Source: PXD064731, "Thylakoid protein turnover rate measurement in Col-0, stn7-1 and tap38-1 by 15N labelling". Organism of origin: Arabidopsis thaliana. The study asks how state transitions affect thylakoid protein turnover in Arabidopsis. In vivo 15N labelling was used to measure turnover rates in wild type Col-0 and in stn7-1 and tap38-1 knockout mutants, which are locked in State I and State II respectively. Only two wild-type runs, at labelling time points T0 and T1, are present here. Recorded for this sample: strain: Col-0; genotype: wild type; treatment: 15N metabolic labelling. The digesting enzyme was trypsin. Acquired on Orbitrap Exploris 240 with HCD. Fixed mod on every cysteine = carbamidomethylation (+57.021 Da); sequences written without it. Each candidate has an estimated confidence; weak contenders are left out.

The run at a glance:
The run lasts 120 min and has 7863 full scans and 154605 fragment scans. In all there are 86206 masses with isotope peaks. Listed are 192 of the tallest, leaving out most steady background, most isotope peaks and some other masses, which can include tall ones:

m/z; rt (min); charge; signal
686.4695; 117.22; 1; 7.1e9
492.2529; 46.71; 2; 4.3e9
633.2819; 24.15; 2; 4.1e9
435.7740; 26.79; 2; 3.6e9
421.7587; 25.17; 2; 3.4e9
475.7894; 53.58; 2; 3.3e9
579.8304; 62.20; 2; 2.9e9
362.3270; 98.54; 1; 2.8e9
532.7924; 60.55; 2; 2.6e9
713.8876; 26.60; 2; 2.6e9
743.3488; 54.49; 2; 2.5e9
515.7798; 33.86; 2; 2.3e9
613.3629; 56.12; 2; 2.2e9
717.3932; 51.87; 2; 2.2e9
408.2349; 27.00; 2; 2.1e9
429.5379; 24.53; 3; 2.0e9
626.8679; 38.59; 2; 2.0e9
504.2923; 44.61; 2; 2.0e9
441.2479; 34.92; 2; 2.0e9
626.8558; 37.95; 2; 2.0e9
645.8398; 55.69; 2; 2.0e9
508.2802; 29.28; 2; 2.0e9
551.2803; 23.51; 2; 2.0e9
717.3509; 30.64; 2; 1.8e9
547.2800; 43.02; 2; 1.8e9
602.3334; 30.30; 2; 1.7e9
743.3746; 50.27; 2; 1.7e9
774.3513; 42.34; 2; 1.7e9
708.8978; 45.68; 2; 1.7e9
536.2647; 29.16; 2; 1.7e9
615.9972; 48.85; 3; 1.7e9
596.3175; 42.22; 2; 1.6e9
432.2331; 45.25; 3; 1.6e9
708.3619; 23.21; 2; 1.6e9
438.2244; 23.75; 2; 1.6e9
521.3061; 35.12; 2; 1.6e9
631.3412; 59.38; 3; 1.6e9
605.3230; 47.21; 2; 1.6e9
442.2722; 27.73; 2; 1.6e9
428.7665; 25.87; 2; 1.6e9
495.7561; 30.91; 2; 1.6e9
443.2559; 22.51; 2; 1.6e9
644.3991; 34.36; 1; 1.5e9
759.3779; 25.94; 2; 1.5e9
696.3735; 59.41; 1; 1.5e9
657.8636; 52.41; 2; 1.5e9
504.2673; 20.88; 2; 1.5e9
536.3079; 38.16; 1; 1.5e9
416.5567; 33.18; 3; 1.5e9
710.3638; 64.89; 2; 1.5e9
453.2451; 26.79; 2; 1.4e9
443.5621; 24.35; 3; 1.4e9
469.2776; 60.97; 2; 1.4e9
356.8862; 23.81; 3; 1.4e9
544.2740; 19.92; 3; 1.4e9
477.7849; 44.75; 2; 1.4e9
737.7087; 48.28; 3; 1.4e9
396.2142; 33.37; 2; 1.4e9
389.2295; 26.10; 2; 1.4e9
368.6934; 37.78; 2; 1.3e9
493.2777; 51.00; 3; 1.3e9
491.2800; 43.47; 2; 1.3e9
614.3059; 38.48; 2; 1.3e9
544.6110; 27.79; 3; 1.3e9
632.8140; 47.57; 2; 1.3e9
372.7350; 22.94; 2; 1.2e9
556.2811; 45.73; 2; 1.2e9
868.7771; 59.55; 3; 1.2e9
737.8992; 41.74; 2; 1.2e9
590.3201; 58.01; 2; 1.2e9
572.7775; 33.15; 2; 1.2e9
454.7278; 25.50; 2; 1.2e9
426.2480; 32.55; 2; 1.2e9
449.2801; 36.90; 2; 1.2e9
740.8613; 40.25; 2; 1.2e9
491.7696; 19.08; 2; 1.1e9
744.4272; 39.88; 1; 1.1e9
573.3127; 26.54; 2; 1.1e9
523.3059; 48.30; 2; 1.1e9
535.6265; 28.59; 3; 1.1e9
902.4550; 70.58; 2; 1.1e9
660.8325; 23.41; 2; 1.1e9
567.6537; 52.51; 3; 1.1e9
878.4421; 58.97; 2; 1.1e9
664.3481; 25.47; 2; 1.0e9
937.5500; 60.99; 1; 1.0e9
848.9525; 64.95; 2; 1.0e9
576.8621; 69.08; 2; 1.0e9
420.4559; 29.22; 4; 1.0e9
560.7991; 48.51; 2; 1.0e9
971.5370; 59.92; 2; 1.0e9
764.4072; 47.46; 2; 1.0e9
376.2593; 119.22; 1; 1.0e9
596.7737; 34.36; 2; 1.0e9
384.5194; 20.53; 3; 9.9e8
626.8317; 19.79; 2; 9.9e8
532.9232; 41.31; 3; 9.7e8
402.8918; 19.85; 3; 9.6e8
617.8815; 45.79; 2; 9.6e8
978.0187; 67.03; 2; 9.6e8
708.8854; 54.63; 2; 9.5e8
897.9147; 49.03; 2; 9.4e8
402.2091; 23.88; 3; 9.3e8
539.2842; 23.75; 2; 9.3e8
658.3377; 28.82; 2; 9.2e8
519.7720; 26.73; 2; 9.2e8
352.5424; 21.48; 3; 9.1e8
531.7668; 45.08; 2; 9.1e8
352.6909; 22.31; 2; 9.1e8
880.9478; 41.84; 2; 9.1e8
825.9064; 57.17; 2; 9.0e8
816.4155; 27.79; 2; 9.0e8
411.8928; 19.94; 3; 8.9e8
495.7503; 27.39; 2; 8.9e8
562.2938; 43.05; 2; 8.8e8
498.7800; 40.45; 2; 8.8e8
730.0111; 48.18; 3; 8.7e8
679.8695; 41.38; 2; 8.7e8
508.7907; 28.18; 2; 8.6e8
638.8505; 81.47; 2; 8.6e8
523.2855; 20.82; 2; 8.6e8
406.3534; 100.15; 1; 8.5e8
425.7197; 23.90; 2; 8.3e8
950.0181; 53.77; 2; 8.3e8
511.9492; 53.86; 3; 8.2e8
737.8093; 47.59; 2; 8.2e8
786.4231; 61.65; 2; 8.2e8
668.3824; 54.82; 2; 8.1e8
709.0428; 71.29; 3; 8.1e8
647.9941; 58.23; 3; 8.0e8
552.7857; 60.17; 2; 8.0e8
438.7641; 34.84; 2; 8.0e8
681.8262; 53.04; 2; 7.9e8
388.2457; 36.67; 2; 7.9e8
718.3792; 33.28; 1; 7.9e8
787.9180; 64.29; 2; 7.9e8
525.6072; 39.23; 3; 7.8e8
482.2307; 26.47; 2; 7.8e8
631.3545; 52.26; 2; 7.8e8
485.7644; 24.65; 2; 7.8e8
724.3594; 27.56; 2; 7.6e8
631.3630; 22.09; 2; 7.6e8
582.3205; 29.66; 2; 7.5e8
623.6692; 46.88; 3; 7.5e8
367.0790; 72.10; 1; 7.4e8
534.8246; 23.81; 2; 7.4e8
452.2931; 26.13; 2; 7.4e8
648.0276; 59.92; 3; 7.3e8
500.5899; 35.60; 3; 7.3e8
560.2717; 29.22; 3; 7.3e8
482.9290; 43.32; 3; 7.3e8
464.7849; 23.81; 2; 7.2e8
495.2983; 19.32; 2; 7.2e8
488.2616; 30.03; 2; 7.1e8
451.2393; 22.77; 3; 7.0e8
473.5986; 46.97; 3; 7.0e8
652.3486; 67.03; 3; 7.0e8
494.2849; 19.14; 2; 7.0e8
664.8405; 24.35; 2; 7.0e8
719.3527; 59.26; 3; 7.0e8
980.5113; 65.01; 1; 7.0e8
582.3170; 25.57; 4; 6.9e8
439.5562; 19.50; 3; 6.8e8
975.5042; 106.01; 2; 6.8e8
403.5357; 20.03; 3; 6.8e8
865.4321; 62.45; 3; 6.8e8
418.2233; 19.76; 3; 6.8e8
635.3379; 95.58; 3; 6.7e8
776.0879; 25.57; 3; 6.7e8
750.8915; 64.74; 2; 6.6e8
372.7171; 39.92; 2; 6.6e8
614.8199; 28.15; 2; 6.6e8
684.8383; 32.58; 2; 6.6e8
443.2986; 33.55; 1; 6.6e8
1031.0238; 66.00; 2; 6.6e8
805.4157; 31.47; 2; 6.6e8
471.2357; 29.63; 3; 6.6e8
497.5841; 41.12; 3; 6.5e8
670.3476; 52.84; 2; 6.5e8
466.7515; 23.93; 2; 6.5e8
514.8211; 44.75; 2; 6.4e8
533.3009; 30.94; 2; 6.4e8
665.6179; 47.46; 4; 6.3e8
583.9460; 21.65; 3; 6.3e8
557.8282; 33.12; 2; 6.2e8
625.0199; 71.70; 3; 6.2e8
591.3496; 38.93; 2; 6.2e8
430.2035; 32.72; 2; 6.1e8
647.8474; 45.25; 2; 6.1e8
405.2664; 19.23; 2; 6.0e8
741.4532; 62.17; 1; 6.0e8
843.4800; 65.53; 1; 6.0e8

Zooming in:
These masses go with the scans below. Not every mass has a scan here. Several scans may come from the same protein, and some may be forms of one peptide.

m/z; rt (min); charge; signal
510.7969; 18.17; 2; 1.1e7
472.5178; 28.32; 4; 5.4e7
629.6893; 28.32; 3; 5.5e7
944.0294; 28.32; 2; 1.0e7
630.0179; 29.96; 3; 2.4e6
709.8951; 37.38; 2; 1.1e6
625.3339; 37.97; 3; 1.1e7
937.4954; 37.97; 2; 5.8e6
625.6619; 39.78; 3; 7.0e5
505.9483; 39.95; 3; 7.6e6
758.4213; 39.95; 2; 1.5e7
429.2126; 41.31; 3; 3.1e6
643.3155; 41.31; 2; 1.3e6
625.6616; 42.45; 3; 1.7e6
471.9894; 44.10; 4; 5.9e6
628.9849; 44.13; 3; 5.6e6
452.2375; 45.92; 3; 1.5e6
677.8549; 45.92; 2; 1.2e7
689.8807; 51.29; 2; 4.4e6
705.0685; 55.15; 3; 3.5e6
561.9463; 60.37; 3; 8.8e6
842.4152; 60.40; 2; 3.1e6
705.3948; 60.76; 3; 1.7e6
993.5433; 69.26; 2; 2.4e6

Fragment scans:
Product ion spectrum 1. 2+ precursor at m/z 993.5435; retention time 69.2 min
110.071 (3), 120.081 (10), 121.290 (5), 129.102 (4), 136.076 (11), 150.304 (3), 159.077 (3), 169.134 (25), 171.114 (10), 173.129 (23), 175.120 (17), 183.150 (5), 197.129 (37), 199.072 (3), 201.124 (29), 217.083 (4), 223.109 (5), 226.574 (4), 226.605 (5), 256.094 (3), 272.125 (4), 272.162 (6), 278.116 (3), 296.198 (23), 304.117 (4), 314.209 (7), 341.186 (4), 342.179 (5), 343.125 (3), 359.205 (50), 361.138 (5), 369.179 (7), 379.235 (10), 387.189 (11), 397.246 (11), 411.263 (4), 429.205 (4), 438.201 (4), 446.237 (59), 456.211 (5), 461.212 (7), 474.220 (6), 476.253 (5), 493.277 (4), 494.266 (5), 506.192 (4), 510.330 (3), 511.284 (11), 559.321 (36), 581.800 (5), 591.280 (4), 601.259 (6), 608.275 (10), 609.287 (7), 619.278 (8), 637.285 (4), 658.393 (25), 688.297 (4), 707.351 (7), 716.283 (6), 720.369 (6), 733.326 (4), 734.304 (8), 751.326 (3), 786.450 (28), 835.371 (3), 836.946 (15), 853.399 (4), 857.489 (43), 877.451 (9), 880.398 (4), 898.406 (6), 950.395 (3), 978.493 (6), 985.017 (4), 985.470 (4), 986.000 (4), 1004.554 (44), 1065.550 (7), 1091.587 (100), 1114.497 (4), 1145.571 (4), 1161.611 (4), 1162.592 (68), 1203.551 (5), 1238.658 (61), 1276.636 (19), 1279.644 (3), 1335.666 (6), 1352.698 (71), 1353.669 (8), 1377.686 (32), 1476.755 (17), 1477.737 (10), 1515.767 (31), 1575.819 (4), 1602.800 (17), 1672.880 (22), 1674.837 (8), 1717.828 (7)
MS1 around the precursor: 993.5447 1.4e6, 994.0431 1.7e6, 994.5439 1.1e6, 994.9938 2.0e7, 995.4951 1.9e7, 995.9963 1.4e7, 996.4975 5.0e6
Ions assigned:
120.081,imm. F
173.129,a2
175.120,y1
201.124,b2
272.162,TGL internal
296.198,b3-H2O
314.209,b3
397.246,PVVT internal
411.263,b4
461.212,y4
510.330,b5
581.800,y11²⁺
707.351,y6
836.946,y16²⁺
877.451,y8
1145.571,y11-NH3
1162.592,y11
1276.636,y12
1377.686,y13
1476.755,y14
1575.819,y15
1672.880,y16
Top candidate: SLIPVVTNPSTGLVFGNN[Deamidated]R [likely]; alternatively SLIPVVTNPSTGLVFGN[Deamidated]NR [unlikely]
The peaks do not settle the modification site.

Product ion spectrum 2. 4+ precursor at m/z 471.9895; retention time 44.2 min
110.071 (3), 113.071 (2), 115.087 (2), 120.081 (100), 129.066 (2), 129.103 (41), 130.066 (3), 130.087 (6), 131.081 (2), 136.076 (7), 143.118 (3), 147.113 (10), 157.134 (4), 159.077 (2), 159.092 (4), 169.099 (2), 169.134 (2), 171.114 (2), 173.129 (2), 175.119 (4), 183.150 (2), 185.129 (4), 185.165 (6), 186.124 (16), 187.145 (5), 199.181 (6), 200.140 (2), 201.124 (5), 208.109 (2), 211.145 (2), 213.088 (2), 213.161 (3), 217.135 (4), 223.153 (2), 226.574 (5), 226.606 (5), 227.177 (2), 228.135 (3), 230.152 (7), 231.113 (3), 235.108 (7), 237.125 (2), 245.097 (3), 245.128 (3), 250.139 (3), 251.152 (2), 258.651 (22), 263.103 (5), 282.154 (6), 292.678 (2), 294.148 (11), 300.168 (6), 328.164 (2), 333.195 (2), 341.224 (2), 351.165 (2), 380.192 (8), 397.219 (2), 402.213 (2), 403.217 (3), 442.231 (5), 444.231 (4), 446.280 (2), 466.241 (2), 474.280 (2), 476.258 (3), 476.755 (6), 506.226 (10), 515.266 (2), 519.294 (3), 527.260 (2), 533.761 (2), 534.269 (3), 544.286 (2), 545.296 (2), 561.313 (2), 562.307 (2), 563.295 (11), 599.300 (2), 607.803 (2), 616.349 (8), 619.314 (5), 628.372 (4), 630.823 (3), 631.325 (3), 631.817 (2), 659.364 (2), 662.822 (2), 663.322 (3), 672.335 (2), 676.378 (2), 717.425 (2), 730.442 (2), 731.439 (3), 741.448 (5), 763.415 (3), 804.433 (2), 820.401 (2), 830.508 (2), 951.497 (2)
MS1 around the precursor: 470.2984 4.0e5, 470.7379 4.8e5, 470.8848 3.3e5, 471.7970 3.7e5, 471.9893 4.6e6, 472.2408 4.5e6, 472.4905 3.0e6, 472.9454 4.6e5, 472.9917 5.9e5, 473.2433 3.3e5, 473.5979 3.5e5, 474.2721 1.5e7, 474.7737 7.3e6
Ions assigned:
120.081,imm. F
129.103,y1-H2O
130.087,y1-NH3
147.113,y1
169.099,b2-NH3
186.124,b2
230.152,y2-CH4SO
282.154,b3-H2O
294.148,y2
300.168,b3
328.164,b6-NH3²⁺
333.195,FGK internal
380.192,b4-NH3
397.219,b4
442.231,y4-CH4SO
476.258,y8²⁺
506.226,y4
527.260,b5-NH3
533.761,y9²⁺
544.286,b5
619.314,y5
662.822,y11-NH3²⁺
663.322,y11-NH3²⁺ iso1
672.335,b6
804.433,y7
951.497,y8
Top candidate: GKNPFQFDFGKLPDM[Oxidation]K [confident]

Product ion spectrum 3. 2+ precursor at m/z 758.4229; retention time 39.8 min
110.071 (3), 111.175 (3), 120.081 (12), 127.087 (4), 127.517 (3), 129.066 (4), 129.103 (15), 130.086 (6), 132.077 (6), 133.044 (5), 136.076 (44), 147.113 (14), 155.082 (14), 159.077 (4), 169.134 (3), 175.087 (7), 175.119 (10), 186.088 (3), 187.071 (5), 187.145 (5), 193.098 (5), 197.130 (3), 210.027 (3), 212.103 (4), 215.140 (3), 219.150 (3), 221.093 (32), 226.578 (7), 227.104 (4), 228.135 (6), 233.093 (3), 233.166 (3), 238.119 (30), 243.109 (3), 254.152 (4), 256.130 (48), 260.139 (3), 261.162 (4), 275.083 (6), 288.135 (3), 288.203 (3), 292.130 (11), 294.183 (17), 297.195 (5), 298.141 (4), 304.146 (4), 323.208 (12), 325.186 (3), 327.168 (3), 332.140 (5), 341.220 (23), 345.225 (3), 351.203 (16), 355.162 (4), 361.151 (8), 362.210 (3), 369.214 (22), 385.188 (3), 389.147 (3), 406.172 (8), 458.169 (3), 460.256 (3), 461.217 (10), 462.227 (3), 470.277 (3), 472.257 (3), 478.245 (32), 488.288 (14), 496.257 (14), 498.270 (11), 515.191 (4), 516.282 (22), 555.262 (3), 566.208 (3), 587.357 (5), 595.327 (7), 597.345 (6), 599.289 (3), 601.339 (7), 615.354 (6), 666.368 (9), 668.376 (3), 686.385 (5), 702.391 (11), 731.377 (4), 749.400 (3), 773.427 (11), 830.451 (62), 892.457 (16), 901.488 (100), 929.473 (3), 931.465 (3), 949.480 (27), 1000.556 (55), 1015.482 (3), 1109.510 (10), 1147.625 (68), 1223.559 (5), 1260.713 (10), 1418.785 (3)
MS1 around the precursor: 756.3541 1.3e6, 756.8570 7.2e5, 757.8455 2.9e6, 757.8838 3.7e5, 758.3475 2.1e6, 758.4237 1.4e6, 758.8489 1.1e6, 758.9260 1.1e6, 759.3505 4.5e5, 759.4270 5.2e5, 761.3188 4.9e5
Ions assigned:
120.081,imm. F
127.087,a2
129.066,AG internal
155.082,b2
159.077,GT internal
175.119,y1
186.088,GQ internal
187.145,TI-CO internal
197.130,TI-H2O internal
215.140,TI internal
228.135,a3
233.166,IF-CO internal
238.119,b3-H2O
256.130,b3
261.162,IF internal
288.203,y2
341.220,a4
345.225,y3
351.203,b4-H2O
362.210,TIF internal
369.214,b4
488.288,a5
498.270,b5-H2O
516.282,b5
587.357,a6
597.345,b6-H2O
601.339,y6
615.354,b6
668.376,b7-H2O
686.385,b7
702.391,y7
773.427,y8
830.451,y9
901.488,y10
1000.556,y11
1147.625,y12
1260.713,y13
1418.785,y15
Top candidate: PGTIFVAGATGQAGIR [confident]

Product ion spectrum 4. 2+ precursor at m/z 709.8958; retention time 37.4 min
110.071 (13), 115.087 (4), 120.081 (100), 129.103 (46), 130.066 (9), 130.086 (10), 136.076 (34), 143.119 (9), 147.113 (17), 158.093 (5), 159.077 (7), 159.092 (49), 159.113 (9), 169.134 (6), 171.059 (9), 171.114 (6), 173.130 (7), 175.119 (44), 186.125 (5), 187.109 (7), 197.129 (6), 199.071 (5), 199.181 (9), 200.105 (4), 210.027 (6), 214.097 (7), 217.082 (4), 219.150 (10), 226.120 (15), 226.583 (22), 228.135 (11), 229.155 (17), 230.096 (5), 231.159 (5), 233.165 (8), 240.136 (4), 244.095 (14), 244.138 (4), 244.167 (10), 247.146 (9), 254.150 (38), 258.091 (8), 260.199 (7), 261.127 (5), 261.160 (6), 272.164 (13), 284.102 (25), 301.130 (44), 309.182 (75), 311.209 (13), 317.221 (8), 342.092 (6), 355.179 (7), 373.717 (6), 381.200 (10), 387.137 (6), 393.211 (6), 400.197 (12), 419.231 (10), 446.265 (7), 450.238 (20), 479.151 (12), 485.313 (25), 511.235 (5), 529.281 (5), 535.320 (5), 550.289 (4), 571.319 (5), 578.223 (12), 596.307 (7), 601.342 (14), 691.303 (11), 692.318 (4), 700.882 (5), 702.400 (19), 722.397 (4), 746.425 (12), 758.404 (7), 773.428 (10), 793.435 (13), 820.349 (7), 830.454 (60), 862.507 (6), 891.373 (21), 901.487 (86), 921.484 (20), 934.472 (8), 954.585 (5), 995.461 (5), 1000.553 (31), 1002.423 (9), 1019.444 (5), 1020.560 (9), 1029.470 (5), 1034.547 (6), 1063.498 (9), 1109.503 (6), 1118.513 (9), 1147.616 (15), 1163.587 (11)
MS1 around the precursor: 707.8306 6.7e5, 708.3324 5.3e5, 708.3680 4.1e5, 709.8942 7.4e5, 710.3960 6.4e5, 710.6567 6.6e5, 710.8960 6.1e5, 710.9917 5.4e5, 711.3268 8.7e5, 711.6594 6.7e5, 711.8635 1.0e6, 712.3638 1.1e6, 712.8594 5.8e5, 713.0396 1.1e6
Against scan 3, the neutral mass is about 97.05 Da lighter. Recurring here: that scan's y1, y6, y7, y8, y9, y10, y11 and y12. Shifted by that mass: that scan's b3 to 159.077 (b2 here), b4 to 272.164 (b3 here), b5 to 419.231 (b4 here).
Ions assigned:
120.081,imm. F
158.093,y1-NH3
159.077,b2
175.119,y1
200.105,AGA internal
228.135,VAG internal
244.167,a3
254.150,b3-H2O
272.164,b3
419.231,b4
571.319,b6-H2O
601.342,y6
700.882,p-H2O²⁺
702.400,y7
773.428,y8
830.454,y9
901.487,y10
1000.553,y11
1147.616,y12
Top candidate: GTIFVAGATGQAGIR [confident]

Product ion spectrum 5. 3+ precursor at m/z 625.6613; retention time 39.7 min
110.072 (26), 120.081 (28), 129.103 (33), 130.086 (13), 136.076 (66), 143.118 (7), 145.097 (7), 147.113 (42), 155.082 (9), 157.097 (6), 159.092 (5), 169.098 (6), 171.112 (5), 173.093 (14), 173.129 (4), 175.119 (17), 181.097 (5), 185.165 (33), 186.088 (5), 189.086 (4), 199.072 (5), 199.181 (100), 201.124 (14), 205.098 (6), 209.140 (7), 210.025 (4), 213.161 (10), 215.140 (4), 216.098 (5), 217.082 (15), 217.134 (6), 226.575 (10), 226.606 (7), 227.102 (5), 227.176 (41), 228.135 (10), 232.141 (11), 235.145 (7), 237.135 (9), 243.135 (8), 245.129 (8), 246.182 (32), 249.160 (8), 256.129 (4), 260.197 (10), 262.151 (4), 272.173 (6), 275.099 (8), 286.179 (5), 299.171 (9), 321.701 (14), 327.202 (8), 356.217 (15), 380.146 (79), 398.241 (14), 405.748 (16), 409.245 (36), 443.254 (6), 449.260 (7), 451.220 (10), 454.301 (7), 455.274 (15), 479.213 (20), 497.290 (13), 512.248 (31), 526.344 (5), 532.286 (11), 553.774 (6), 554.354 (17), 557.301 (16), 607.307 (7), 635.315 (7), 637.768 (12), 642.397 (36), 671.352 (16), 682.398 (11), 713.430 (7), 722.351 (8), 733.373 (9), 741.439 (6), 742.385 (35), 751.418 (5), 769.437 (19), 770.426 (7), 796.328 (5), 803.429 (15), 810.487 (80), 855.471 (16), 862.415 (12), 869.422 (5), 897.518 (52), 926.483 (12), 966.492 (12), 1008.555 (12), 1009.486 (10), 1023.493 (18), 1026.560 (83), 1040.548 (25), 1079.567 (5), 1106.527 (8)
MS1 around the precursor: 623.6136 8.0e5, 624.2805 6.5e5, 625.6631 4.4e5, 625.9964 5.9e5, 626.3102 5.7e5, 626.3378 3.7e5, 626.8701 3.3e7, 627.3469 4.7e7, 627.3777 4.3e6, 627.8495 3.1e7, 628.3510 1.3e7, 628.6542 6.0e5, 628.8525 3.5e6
Ions assigned:
120.081,imm. F
129.103,y1-H2O
130.086,y1-NH3
147.113,y1
201.124,y2-NH3
455.274,b4
553.774,y10²⁺
682.398,b6
733.373,y7
741.439,a7
751.418,b7-H2O
769.437,b7
862.415,y8
1009.486,y9
1106.527,y10
Top candidate: RLNAVQSPFQ[Deamidated]DAESIAK [probable]

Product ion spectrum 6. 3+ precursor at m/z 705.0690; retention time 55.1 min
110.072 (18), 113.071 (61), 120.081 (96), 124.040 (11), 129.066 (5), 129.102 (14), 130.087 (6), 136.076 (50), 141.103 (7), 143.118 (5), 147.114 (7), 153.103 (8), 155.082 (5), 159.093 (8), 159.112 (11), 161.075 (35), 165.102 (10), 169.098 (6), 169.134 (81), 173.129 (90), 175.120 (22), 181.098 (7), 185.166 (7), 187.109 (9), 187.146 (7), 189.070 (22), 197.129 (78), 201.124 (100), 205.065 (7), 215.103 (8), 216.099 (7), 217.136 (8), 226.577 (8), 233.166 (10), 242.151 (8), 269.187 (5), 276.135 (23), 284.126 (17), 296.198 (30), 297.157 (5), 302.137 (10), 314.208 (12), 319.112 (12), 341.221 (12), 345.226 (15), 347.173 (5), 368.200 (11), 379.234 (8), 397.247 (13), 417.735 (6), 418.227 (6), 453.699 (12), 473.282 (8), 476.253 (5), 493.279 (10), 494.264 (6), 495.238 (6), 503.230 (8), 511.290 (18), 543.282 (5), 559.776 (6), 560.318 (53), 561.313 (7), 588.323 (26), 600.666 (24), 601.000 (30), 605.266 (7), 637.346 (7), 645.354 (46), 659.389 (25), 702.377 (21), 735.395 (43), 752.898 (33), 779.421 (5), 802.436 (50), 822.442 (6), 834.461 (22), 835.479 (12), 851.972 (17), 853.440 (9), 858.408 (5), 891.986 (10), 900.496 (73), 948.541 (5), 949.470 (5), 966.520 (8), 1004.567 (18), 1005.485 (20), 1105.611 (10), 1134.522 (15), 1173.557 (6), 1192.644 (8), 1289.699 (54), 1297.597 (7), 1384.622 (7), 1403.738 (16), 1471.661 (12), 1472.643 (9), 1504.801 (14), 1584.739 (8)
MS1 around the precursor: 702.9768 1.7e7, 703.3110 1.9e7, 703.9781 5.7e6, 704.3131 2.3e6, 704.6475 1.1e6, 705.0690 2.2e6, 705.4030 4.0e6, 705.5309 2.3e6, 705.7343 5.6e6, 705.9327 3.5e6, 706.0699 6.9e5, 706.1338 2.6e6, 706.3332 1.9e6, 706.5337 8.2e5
Ions assigned:
120.081,imm. F
129.102,y1-H2O
130.087,y1-NH3
147.114,y1
169.134,PV-CO internal
173.129,a2
197.129,PV internal
201.124,b2
216.099,TN internal
296.198,b3-H2O
314.208,b3
368.200,y6²⁺
397.247,PVVT internal
417.735,y7²⁺
511.290,PVVTN internal
588.323,y5
600.666,y17³⁺
601.000,y17³⁺ iso1
645.354,y12²⁺
702.377,y13²⁺
735.395,y6
752.898,y14²⁺
802.436,y15²⁺
834.461,y7
851.972,y16²⁺
891.986,y17-NH3²⁺
900.496,y17²⁺
1004.567,y9
1105.611,y10
1192.644,y11
1289.699,y12
1403.738,y13
1504.801,y14
Top candidate: SLIPVVTNPSTGLVFGNNRK [confident]

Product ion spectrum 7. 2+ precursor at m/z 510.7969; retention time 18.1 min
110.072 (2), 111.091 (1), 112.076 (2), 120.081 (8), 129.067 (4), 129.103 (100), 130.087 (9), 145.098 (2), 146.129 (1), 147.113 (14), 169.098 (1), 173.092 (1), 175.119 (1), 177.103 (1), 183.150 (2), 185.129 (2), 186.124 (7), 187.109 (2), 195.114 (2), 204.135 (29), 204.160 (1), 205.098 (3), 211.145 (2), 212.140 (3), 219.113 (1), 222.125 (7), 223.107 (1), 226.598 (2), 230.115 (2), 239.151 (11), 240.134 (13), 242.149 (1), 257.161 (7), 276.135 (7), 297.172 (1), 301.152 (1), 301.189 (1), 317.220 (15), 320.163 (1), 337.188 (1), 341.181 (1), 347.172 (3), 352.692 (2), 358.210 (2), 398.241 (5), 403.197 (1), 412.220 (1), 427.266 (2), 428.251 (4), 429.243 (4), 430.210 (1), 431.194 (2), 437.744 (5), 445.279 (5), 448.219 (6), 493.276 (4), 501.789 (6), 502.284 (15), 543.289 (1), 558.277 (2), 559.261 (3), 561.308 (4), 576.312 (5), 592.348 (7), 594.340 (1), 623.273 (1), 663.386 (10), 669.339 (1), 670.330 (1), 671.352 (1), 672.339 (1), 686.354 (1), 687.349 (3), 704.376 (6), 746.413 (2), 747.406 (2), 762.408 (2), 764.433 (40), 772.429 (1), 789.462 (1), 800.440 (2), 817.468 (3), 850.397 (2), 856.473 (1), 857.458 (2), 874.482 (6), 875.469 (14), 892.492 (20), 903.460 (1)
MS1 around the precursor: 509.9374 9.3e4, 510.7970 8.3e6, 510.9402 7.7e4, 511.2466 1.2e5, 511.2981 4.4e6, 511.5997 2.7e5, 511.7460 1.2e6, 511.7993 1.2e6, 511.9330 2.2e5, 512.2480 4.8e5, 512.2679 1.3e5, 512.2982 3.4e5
Ions assigned:
120.081,imm. F
129.103,y1-H2O
130.087,y1-NH3
145.098,TA-CO internal
147.113,y1
173.092,TA internal
186.124,y2-H2O
187.109,y2-NH3
204.135,y2
219.113,AF internal
230.115,QT internal
239.151,b2-H2O
240.134,b2-NH3
242.149,QL internal
257.161,b2
276.135,FQ internal
301.152,QTA internal
317.220,y3
320.163,TAF internal
341.181,b3-NH3
347.172,AFQ internal
352.692,b6²⁺
358.210,b3
412.220,b4-NH3
427.266,y4-H2O
428.251,y4-NH3
429.243,b4
437.744,b8²⁺
445.279,y4
448.219,QTAF internal
501.789,p-H2O²⁺
502.284,p-NH3²⁺
576.312,b5
592.348,y5
663.386,y6
687.349,b6-NH3
704.376,b6
747.406,y7-NH3
764.433,y7
789.462,a7
800.440,b7-NH3
817.468,b7
856.473,b8-H2O
857.458,b8-NH3
874.482,b8
875.469,y8-NH3
892.492,y8
Top candidate: KQTAFQLGK [confident]

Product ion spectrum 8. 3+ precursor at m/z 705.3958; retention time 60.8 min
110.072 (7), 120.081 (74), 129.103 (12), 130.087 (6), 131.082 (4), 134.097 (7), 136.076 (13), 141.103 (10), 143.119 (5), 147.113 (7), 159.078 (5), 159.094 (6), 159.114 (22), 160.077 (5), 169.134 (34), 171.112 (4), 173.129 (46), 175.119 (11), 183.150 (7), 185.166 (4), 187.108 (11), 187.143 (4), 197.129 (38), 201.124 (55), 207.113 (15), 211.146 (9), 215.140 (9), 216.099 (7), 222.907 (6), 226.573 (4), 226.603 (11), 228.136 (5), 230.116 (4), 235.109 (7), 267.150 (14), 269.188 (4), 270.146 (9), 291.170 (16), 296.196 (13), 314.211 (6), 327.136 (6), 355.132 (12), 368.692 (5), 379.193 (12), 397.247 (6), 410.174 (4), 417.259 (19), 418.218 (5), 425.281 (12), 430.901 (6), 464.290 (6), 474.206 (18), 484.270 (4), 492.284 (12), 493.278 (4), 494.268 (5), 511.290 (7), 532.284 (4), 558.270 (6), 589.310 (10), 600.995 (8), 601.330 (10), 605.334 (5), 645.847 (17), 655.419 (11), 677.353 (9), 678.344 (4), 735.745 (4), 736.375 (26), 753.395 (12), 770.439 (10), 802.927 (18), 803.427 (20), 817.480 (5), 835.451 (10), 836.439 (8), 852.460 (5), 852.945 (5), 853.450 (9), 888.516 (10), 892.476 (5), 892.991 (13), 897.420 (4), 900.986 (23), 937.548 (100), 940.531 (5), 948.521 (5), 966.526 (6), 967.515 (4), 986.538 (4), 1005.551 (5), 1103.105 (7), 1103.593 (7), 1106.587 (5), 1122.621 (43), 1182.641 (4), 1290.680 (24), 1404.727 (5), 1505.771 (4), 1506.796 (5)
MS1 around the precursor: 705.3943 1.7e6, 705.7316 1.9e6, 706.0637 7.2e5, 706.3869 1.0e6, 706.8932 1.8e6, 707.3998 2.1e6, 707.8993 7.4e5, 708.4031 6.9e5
Relative to scan 6, the neutral mass is about 0.98 Da heavier. The peaks in common include that scan's b2, b3 and y1. Shifted by that mass, divided by the ion's charge: that scan's y5 to 589.310, y6 to 736.375, y6²⁺ to 368.692, y7 to 835.451, y9 to 1005.551.
Ions assigned:
120.081,imm. F
129.103,y1-H2O
130.087,y1-NH3
147.113,y1
173.129,a2
201.124,b2
296.196,b3-H2O
314.211,b3
368.692,y6²⁺
397.247,PVVT internal
417.259,y3
511.290,PVVTN internal
532.284,y4
589.310,y5
600.995,y17³⁺
601.330,y17³⁺ iso1
645.847,y12²⁺
736.375,y6
753.395,y14²⁺
802.927,y15²⁺
803.427,y15²⁺ iso1
835.451,y7
852.460,y16²⁺
892.476,y17-NH3²⁺
900.986,y17²⁺
948.521,y8
1005.551,y9
1106.587,y10
1290.680,y12
1404.727,y13
1505.771,y14
Top candidate: SLIPVVTNPSTGLVFGN[Deamidated]NRK [confident]

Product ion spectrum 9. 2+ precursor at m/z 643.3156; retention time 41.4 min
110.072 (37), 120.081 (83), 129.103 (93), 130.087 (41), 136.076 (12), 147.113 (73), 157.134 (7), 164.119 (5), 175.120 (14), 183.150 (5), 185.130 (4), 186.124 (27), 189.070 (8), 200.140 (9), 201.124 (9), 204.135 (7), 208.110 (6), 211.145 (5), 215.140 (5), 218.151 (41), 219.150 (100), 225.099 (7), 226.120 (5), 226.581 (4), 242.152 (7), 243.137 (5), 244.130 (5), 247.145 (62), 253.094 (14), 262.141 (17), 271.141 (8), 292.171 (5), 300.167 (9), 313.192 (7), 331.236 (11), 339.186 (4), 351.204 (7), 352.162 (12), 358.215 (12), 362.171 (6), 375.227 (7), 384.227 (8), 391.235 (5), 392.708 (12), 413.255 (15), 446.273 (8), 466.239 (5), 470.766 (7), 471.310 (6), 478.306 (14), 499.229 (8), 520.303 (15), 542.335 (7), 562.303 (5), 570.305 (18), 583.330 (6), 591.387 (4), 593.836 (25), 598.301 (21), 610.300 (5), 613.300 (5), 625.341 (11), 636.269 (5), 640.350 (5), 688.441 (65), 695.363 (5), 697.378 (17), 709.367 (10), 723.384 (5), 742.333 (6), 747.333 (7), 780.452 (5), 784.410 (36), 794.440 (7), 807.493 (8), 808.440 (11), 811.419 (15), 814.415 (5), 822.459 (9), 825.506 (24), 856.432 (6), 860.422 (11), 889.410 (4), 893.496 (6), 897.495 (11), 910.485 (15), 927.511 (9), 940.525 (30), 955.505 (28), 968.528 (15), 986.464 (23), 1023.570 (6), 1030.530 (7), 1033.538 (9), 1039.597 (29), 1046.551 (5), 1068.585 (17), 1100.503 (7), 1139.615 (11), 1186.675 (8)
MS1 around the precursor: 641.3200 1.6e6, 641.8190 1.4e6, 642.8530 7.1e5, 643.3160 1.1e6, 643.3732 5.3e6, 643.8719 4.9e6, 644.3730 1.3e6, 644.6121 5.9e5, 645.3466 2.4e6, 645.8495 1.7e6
Compared with scan 2, this peptide measures about 599.31 Da lighter. The peaks in common include that scan's b2, b3 and y1.
Ions assigned:
120.081,imm. F
129.103,y1-H2O
130.087,y1-NH3
147.113,y1
186.124,b2
204.135,y2
300.167,b3
351.204,y3
613.300,y5
889.410,y7
986.464,y8
1100.503,y9
Top candidate: GKNPFQ[Deamidated]FDFGK [confident]

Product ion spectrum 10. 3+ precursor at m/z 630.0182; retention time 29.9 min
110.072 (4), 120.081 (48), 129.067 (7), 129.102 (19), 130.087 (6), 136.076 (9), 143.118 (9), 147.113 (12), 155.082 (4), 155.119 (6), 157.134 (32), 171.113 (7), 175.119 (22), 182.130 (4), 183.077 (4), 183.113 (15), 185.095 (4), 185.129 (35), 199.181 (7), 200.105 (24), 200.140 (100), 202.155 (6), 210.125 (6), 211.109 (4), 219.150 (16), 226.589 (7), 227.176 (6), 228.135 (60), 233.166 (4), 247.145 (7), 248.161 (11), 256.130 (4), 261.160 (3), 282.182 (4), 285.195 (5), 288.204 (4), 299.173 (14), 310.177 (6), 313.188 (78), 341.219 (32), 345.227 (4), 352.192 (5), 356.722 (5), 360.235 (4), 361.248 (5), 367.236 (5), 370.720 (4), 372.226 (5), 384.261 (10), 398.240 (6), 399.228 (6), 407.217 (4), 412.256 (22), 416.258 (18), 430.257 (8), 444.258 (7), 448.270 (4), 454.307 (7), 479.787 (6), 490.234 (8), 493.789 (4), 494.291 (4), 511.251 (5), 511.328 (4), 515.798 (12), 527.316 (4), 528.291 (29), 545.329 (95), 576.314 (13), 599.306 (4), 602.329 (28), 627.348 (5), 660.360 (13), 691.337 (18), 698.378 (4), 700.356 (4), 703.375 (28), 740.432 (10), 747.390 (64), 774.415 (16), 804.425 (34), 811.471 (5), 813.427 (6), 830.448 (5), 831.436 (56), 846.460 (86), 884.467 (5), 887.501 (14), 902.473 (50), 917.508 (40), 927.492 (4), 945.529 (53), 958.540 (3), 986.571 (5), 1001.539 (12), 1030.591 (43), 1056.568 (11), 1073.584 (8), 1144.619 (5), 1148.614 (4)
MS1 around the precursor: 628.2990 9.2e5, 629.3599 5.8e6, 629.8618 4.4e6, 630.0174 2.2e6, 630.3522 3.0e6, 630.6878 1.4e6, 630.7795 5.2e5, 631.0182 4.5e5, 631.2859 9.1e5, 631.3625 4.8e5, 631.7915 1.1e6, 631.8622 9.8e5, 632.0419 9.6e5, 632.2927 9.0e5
Against scan 3, this peptide measures about 372.20 Da heavier. Recurring here: that scan's y1, y2 and y3.
Ions assigned:
120.081,imm. F
129.102,b2²⁺
175.119,y1
200.105,AGA internal
228.135,VAG internal
256.130,PGT internal
288.204,y2
299.173,VAGA internal
345.227,y3
352.192,y7²⁺
370.720,b7²⁺
372.226,b3
407.217,y9-H2O²⁺
444.258,b8²⁺
493.789,b9²⁺
494.291,b9²⁺ iso1
602.329,y6
627.348,b6
703.375,y7
740.432,b7
774.415,y8
813.427,y9-H2O
831.436,y9
884.467,y10-H2O
887.501,b8
902.473,y10
986.571,b9
1001.539,y11
1148.614,y12
Top candidate: KKDPGTIFVAGATGQ[Deamidated]AGIR [confident]

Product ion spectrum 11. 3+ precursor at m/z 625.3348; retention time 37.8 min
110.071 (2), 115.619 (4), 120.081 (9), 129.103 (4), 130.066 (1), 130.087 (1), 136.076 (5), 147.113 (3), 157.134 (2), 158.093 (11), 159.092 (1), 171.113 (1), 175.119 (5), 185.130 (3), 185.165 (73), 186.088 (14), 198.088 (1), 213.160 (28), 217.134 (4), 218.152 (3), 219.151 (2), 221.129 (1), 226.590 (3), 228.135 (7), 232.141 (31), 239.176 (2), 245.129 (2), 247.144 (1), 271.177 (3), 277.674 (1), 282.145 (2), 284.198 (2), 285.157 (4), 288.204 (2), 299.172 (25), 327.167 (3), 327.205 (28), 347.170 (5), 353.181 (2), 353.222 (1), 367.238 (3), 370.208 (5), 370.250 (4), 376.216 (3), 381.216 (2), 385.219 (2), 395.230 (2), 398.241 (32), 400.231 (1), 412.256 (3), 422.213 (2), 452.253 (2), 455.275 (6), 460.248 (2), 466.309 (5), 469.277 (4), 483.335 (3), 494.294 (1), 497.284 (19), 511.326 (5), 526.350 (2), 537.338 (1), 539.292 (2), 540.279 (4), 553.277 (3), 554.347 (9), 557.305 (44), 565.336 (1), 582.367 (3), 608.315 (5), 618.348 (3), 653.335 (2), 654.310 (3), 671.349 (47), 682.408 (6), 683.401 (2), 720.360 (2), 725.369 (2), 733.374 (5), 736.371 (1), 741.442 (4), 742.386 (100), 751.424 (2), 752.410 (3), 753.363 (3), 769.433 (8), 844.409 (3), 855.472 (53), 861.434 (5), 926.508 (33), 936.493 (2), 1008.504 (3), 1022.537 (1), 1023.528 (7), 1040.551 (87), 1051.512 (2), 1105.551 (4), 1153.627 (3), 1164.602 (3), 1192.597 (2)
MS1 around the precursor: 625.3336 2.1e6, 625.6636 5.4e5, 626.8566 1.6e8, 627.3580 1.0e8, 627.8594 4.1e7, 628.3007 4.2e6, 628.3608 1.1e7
Against scan 5, the neutral mass is about 0.98 Da lighter. The peaks in common include that scan's b4, b6, b7, y1 and y7. Shifted by that mass, divided by the ion's charge: that scan's y8 to 861.434, y9 to 1008.504, y10 to 1105.551, y10²⁺ to 553.277.
Ions assigned:
120.081,imm. F
129.103,y1-H2O
130.087,y1-NH3
147.113,y1
218.152,y2
277.674,b5²⁺
376.216,b7-H2O²⁺
385.219,b7²⁺
422.213,y8-H2O²⁺
455.275,b4
526.350,a5
553.277,y10²⁺
554.347,b5
618.348,y6
682.408,b6
720.360,b13-NH3²⁺
733.374,y7
741.442,a7
751.424,b7-H2O
752.410,b7-NH3
769.433,b7
844.409,y8-NH3
861.434,y8
1008.504,y9
1105.551,y10
1192.597,y11
Top candidate: RLNAVQSPFQDAESIAK [probable]

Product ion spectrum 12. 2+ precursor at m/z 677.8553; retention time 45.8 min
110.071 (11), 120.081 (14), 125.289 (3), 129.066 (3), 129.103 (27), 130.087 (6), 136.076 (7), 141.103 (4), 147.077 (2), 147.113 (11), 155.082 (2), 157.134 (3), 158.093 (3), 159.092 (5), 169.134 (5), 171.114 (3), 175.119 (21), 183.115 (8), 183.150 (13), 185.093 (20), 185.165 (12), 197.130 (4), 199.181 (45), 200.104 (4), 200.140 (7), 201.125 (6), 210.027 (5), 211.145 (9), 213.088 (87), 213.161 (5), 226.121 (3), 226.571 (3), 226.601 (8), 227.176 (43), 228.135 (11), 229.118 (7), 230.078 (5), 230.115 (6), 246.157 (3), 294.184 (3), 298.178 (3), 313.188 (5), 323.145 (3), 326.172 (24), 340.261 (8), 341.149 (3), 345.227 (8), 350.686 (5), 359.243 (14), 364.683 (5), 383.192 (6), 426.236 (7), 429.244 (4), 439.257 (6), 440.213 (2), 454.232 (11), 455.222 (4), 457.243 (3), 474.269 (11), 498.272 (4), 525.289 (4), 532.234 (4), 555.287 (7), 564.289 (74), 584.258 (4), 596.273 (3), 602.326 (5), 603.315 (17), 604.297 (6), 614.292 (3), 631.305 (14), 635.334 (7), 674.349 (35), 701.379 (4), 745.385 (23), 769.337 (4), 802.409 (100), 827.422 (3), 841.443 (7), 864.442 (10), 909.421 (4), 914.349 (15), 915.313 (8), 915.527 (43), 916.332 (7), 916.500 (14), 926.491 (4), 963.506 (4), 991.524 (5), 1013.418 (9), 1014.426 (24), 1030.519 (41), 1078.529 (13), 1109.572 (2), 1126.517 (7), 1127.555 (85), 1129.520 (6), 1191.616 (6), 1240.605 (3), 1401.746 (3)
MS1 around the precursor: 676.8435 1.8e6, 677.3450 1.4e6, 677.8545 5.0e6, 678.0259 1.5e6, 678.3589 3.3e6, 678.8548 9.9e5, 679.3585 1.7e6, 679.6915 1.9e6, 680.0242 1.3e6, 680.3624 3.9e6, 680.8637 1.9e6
Ions assigned:
129.066,b2
158.093,y1-NH3
175.119,y1
200.104,GAA internal
200.140,a3
228.135,b3
246.157,y2
313.188,LGAA internal
326.172,PDL internal
359.243,y3
364.683,y7-NH3²⁺
383.192,PDLG internal
440.213,b5
454.232,PDLGA internal
457.243,y4-NH3
474.269,y4
555.287,y11-H2O²⁺
564.289,y11²⁺
603.315,y5
674.349,y6
745.385,y7
802.409,y8
1030.519,y10
1109.572,y11-H2O
Top candidate: AGVPDLGAAQ[Deamidated]DLAR [confident]

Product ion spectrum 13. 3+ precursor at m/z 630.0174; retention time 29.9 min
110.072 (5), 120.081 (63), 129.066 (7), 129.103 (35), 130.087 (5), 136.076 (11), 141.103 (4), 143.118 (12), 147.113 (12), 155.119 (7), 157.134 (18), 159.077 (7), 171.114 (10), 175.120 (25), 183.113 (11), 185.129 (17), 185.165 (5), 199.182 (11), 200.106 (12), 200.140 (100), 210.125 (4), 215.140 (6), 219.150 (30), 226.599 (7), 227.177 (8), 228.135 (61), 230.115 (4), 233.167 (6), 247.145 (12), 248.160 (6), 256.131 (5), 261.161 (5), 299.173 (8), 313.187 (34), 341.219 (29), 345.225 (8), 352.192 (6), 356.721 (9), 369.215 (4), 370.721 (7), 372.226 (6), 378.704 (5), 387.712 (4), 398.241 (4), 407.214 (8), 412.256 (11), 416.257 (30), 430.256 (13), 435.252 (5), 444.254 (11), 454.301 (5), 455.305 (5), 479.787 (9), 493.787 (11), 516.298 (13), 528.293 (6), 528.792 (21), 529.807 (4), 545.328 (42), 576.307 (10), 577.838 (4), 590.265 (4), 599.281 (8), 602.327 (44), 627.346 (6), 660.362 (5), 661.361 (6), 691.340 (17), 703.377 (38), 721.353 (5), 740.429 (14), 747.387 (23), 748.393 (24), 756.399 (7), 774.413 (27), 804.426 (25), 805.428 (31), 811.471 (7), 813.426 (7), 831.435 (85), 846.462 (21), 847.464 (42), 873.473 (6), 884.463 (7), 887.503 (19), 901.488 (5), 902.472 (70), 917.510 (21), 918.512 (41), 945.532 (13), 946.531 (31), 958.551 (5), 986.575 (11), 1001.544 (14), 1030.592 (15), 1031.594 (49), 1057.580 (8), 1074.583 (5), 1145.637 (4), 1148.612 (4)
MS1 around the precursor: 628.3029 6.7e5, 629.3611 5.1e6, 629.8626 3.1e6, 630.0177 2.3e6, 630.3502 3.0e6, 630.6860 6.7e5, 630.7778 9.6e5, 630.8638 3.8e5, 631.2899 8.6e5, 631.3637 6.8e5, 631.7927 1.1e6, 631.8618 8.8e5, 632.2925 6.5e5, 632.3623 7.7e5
The same precursor as scan 10 and at about the same time. Recurring here: scan 10's y6, y7, y7²⁺, y8, y9, y10, y11 and y12.
Ions assigned:
120.081,imm. F
129.103,b2²⁺
175.120,y1
200.106,AGA internal
228.135,VAG internal
230.115,GAT internal
256.131,PGT internal
299.173,VAGA internal
345.225,y3
352.192,y7²⁺
369.215,PGTI internal
370.721,b7²⁺
372.226,b3
378.704,y8-H2O²⁺
387.712,y8²⁺
407.214,y9-H2O²⁺
435.252,b8-H2O²⁺
444.254,b8²⁺
493.787,b9²⁺
602.327,y6
627.346,b6
703.377,y7
740.429,b7
756.399,y8-H2O
774.413,y8
813.426,y9-H2O
831.435,y9
884.463,y10-H2O
887.503,b8
902.472,y10
986.575,b9
1001.544,y11
1148.612,y12
Top candidate: KKDPGTIFVAGATGQ[Deamidated]AGIR [probable]

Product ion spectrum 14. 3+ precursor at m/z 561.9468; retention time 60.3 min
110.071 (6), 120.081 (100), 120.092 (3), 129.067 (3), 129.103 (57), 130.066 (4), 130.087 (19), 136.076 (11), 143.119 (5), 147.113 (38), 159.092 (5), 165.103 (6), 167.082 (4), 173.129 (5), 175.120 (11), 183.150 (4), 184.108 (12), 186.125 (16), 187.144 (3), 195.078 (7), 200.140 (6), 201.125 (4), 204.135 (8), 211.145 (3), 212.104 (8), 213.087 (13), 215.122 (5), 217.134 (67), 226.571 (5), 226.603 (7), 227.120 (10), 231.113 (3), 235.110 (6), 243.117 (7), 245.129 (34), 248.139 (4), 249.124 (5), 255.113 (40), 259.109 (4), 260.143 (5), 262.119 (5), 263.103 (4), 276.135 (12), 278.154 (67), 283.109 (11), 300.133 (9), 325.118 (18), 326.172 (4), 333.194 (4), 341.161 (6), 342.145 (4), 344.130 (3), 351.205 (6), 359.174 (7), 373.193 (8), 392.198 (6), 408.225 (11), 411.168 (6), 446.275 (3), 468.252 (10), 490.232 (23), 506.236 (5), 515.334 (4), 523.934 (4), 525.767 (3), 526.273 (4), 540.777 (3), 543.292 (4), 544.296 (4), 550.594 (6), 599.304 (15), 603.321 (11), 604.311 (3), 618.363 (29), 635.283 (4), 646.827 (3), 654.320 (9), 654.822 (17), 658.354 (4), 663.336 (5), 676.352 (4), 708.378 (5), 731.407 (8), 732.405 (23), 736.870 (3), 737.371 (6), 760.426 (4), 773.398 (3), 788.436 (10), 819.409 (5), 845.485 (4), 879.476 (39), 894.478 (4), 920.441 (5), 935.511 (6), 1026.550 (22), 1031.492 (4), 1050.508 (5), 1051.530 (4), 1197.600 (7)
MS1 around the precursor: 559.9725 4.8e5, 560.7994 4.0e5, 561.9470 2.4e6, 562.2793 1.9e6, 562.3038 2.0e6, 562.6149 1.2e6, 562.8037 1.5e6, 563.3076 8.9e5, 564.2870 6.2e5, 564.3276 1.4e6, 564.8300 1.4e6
Ions assigned:
120.081,imm. F
129.103,y1-H2O
130.087,y1-NH3
147.113,y1
184.108,a2
195.078,b2-NH3
212.104,b2
260.143,y2-H2O
278.154,y2
326.172,LPD internal
333.194,FGK internal
341.161,b3-H2O
342.145,b3-NH3
344.130,PDM internal
359.174,b3
446.275,FGKL internal
468.252,y8²⁺
490.232,y4
523.934,y13³⁺
525.767,y9²⁺
526.273,y9²⁺ iso1
599.304,y10²⁺
603.321,y5
635.283,PFQFD internal
654.320,y11-H2O²⁺
654.822,y11-NH3²⁺
663.336,y11²⁺
731.407,y6
736.870,y12²⁺
788.436,y7
935.511,y8
1050.508,y9
1197.600,y10
Top candidate: NPFQFDFGKLPDMK [confident]

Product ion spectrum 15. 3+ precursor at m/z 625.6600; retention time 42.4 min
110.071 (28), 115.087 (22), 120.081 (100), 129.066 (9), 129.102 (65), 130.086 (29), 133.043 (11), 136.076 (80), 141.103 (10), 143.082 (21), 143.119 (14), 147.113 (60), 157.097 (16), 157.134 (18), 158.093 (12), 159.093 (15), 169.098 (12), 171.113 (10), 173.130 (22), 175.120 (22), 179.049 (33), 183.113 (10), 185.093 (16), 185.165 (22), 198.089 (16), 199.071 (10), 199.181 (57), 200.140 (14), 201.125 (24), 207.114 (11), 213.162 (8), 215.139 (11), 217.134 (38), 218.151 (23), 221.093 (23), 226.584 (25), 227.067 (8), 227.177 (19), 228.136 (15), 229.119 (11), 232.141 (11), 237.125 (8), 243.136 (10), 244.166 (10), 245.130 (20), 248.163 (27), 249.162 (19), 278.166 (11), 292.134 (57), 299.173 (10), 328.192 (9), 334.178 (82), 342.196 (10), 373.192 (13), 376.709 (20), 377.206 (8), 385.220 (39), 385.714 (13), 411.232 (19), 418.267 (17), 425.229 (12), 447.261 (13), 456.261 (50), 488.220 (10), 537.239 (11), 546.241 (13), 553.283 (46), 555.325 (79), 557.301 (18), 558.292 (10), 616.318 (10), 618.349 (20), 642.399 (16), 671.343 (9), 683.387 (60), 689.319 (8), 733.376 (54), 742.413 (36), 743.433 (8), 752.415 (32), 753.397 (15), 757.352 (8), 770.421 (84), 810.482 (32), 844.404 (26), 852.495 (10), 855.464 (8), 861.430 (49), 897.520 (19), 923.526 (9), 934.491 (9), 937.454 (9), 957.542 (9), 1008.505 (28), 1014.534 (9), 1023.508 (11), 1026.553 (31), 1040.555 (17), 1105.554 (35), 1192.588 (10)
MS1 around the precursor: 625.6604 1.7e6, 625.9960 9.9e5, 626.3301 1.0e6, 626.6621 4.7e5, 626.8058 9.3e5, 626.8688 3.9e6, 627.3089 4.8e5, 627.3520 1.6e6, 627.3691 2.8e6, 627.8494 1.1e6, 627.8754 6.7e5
Compared with scan 11, this peptide measures about 0.98 Da heavier. The peaks in common include that scan's y2, y6, y7, y8, y9, y10, y10²⁺ and y11. Moved by the same mass, divided by the ion's charge: that scan's b4 to 456.261, b5 to 555.325, b5²⁺ to 278.166, b6 to 683.387, b7 to 770.421.
Ions assigned:
120.081,imm. F
129.102,y1-H2O
130.086,y1-NH3
143.119,AV-CO internal
147.113,y1
157.097,SP-CO internal
171.113,AV internal
185.093,SP internal
200.140,y2-H2O
201.125,y2-NH3
217.134,PF-CO internal
218.151,y2
228.136,VQ internal
229.119,LN[Deamidated] internal
245.130,PF internal
278.166,b5²⁺
299.173,AVQ internal
342.196,b6²⁺
376.709,b7-H2O²⁺
385.220,b3
385.714,b7²⁺
418.267,y4
425.229,b8-H2O²⁺
456.261,b4
553.283,y10²⁺
555.325,b5
618.349,y6
683.387,b6
733.376,y7
752.415,b7-H2O
753.397,b7-NH3
770.421,b7
844.404,y8-NH3
861.430,y8
1008.505,y9
1014.534,b9
1105.554,y10
1192.588,y11
Top candidate: RLN[Deamidated]AVQSPFQDAESIAK [probable]

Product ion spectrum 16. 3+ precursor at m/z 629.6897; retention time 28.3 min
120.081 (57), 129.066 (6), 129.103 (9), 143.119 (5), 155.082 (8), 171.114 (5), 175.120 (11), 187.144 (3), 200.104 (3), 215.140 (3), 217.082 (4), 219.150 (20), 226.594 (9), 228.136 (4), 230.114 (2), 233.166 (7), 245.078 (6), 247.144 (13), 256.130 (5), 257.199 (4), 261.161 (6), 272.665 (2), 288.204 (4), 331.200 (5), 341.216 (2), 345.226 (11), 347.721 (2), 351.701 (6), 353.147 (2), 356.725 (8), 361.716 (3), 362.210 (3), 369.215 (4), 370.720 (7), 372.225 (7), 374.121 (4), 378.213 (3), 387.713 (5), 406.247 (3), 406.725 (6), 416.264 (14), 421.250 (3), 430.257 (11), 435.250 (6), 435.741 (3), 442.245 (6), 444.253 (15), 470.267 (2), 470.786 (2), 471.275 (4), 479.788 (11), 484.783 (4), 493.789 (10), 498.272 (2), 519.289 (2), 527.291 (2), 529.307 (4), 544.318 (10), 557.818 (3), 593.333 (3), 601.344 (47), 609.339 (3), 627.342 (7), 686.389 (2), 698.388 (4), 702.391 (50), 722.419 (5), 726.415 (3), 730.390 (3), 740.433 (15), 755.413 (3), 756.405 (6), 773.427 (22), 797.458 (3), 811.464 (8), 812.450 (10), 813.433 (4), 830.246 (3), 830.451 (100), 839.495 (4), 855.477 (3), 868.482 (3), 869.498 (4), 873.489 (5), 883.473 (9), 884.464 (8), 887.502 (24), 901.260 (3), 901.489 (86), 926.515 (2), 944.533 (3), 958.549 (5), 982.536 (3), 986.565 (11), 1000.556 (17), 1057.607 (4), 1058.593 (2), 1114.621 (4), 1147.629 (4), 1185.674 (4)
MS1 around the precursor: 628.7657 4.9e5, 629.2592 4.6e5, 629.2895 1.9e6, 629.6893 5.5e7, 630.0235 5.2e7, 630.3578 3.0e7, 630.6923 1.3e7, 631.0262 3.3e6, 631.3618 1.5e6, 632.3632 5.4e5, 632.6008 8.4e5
Against scan 13, this peptide measures about 0.98 Da lighter. Recurring here: scan 13's b7, b7²⁺, b8, b8²⁺, b9, b9²⁺, y1 and y3. Moved by the same mass, divided by the ion's charge: that scan's y6 to 601.344, y7 to 702.391, y7²⁺ to 351.701, y8 to 773.427, y9 to 830.451.
Ions assigned:
120.081,imm. F
129.066,AG internal
129.103,b2²⁺
143.119,VA-CO internal
155.082,PG internal
171.114,VA internal
175.120,y1
187.144,TI-CO internal
200.104,QA internal
215.140,TI internal
219.150,FV-CO internal
228.136,VAG internal
230.114,GAT internal
233.166,IF-CO internal
247.144,FV internal
256.130,PGT internal
257.199,b2
261.161,IF internal
272.665,y5²⁺
288.204,y2
345.226,y3
351.701,y7²⁺
361.716,b7-H2O²⁺
362.210,b7-NH3²⁺
369.215,PGTI internal
370.720,b7²⁺
372.225,b3
378.213,y8-H2O²⁺
406.725,y9-H2O²⁺
416.264,y4
435.250,b8-H2O²⁺
435.741,b8-NH3²⁺
442.245,y10-H2O²⁺
444.253,b8²⁺
484.783,b9-H2O²⁺
493.789,b9²⁺
527.291,y5-NH3
529.307,b10²⁺
544.318,y5
557.818,b11²⁺
593.333,b12²⁺
601.344,y6
609.339,b6-H2O
627.342,b6
702.391,y7
722.419,b7-H2O
740.433,b7
755.413,y8-H2O
756.405,y8-NH3
773.427,y8
830.451,y9
869.498,b8-H2O
883.473,y10-H2O
884.464,y10-NH3
887.502,b8
901.489,y10
986.565,b9
1000.556,y11
1057.607,b10
1114.621,b11
1147.629,y12
1185.674,b12
Top candidate: KKDPGTIFVAGATGQAGIR [confident]

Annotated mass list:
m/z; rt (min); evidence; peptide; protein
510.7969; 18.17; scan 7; KQTAFQLGK; PTAC16
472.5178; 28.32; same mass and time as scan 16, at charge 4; KKDPGTIFVAGATGQAGIR; PTAC16
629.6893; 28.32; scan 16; KKDPGTIFVAGATGQAGIR; PTAC16
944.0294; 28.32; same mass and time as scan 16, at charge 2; KKDPGTIFVAGATGQAGIR; PTAC16
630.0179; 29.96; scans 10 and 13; KKDPGTIFVAGATGQ[Deamidated]AGIR; PTAC16
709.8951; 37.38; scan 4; GTIFVAGATGQAGIR; PTAC16
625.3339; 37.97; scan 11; RLNAVQSPFQDAESIAK; PTAC16
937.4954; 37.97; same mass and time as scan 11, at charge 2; RLNAVQSPFQDAESIAK; PTAC16
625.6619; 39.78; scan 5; RLNAVQSPFQ[Deamidated]DAESIAK; PTAC16
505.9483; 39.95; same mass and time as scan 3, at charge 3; PGTIFVAGATGQAGIR; PTAC16
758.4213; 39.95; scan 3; PGTIFVAGATGQAGIR; PTAC16
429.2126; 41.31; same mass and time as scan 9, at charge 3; GKNPFQ[Deamidated]FDFGK; PTAC16
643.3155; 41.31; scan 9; GKNPFQ[Deamidated]FDFGK; PTAC16
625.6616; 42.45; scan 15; RLN[Deamidated]AVQSPFQDAESIAK; PTAC16
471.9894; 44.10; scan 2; GKNPFQFDFGKLPDM[Oxidation]K; PTAC16
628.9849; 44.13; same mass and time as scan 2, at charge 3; GKNPFQFDFGKLPDM[Oxidation]K; PTAC16
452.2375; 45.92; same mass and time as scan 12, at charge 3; AGVPDLGAAQ[Deamidated]DLAR; PTAC16
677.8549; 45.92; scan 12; AGVPDLGAAQ[Deamidated]DLAR; PTAC16
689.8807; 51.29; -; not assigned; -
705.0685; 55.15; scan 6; SLIPVVTNPSTGLVFGNNRK; PTAC16
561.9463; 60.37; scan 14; NPFQFDFGKLPDMK; PTAC16
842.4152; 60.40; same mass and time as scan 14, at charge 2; NPFQFDFGKLPDMK; PTAC16
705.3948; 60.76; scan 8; SLIPVVTNPSTGLVFGN[Deamidated]NRK; PTAC16
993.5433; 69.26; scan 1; SLIPVVTNPSTGLVFGNN[Deamidated]R (site uncertain); PTAC16

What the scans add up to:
- Scans 1, 2, 3, 4, 5, 6, 7, 8, 9, 10, 11, 12, 13, 14, 15 and 16: 11 peptides of Protein PLASTID TRANSCRIPTIONALLY ACTIVE 16, chloroplastic (PTAC16, Q9STF2). These scans cover residues 32-40, 53-106, 120-133 and 148-164 of its 510 residues.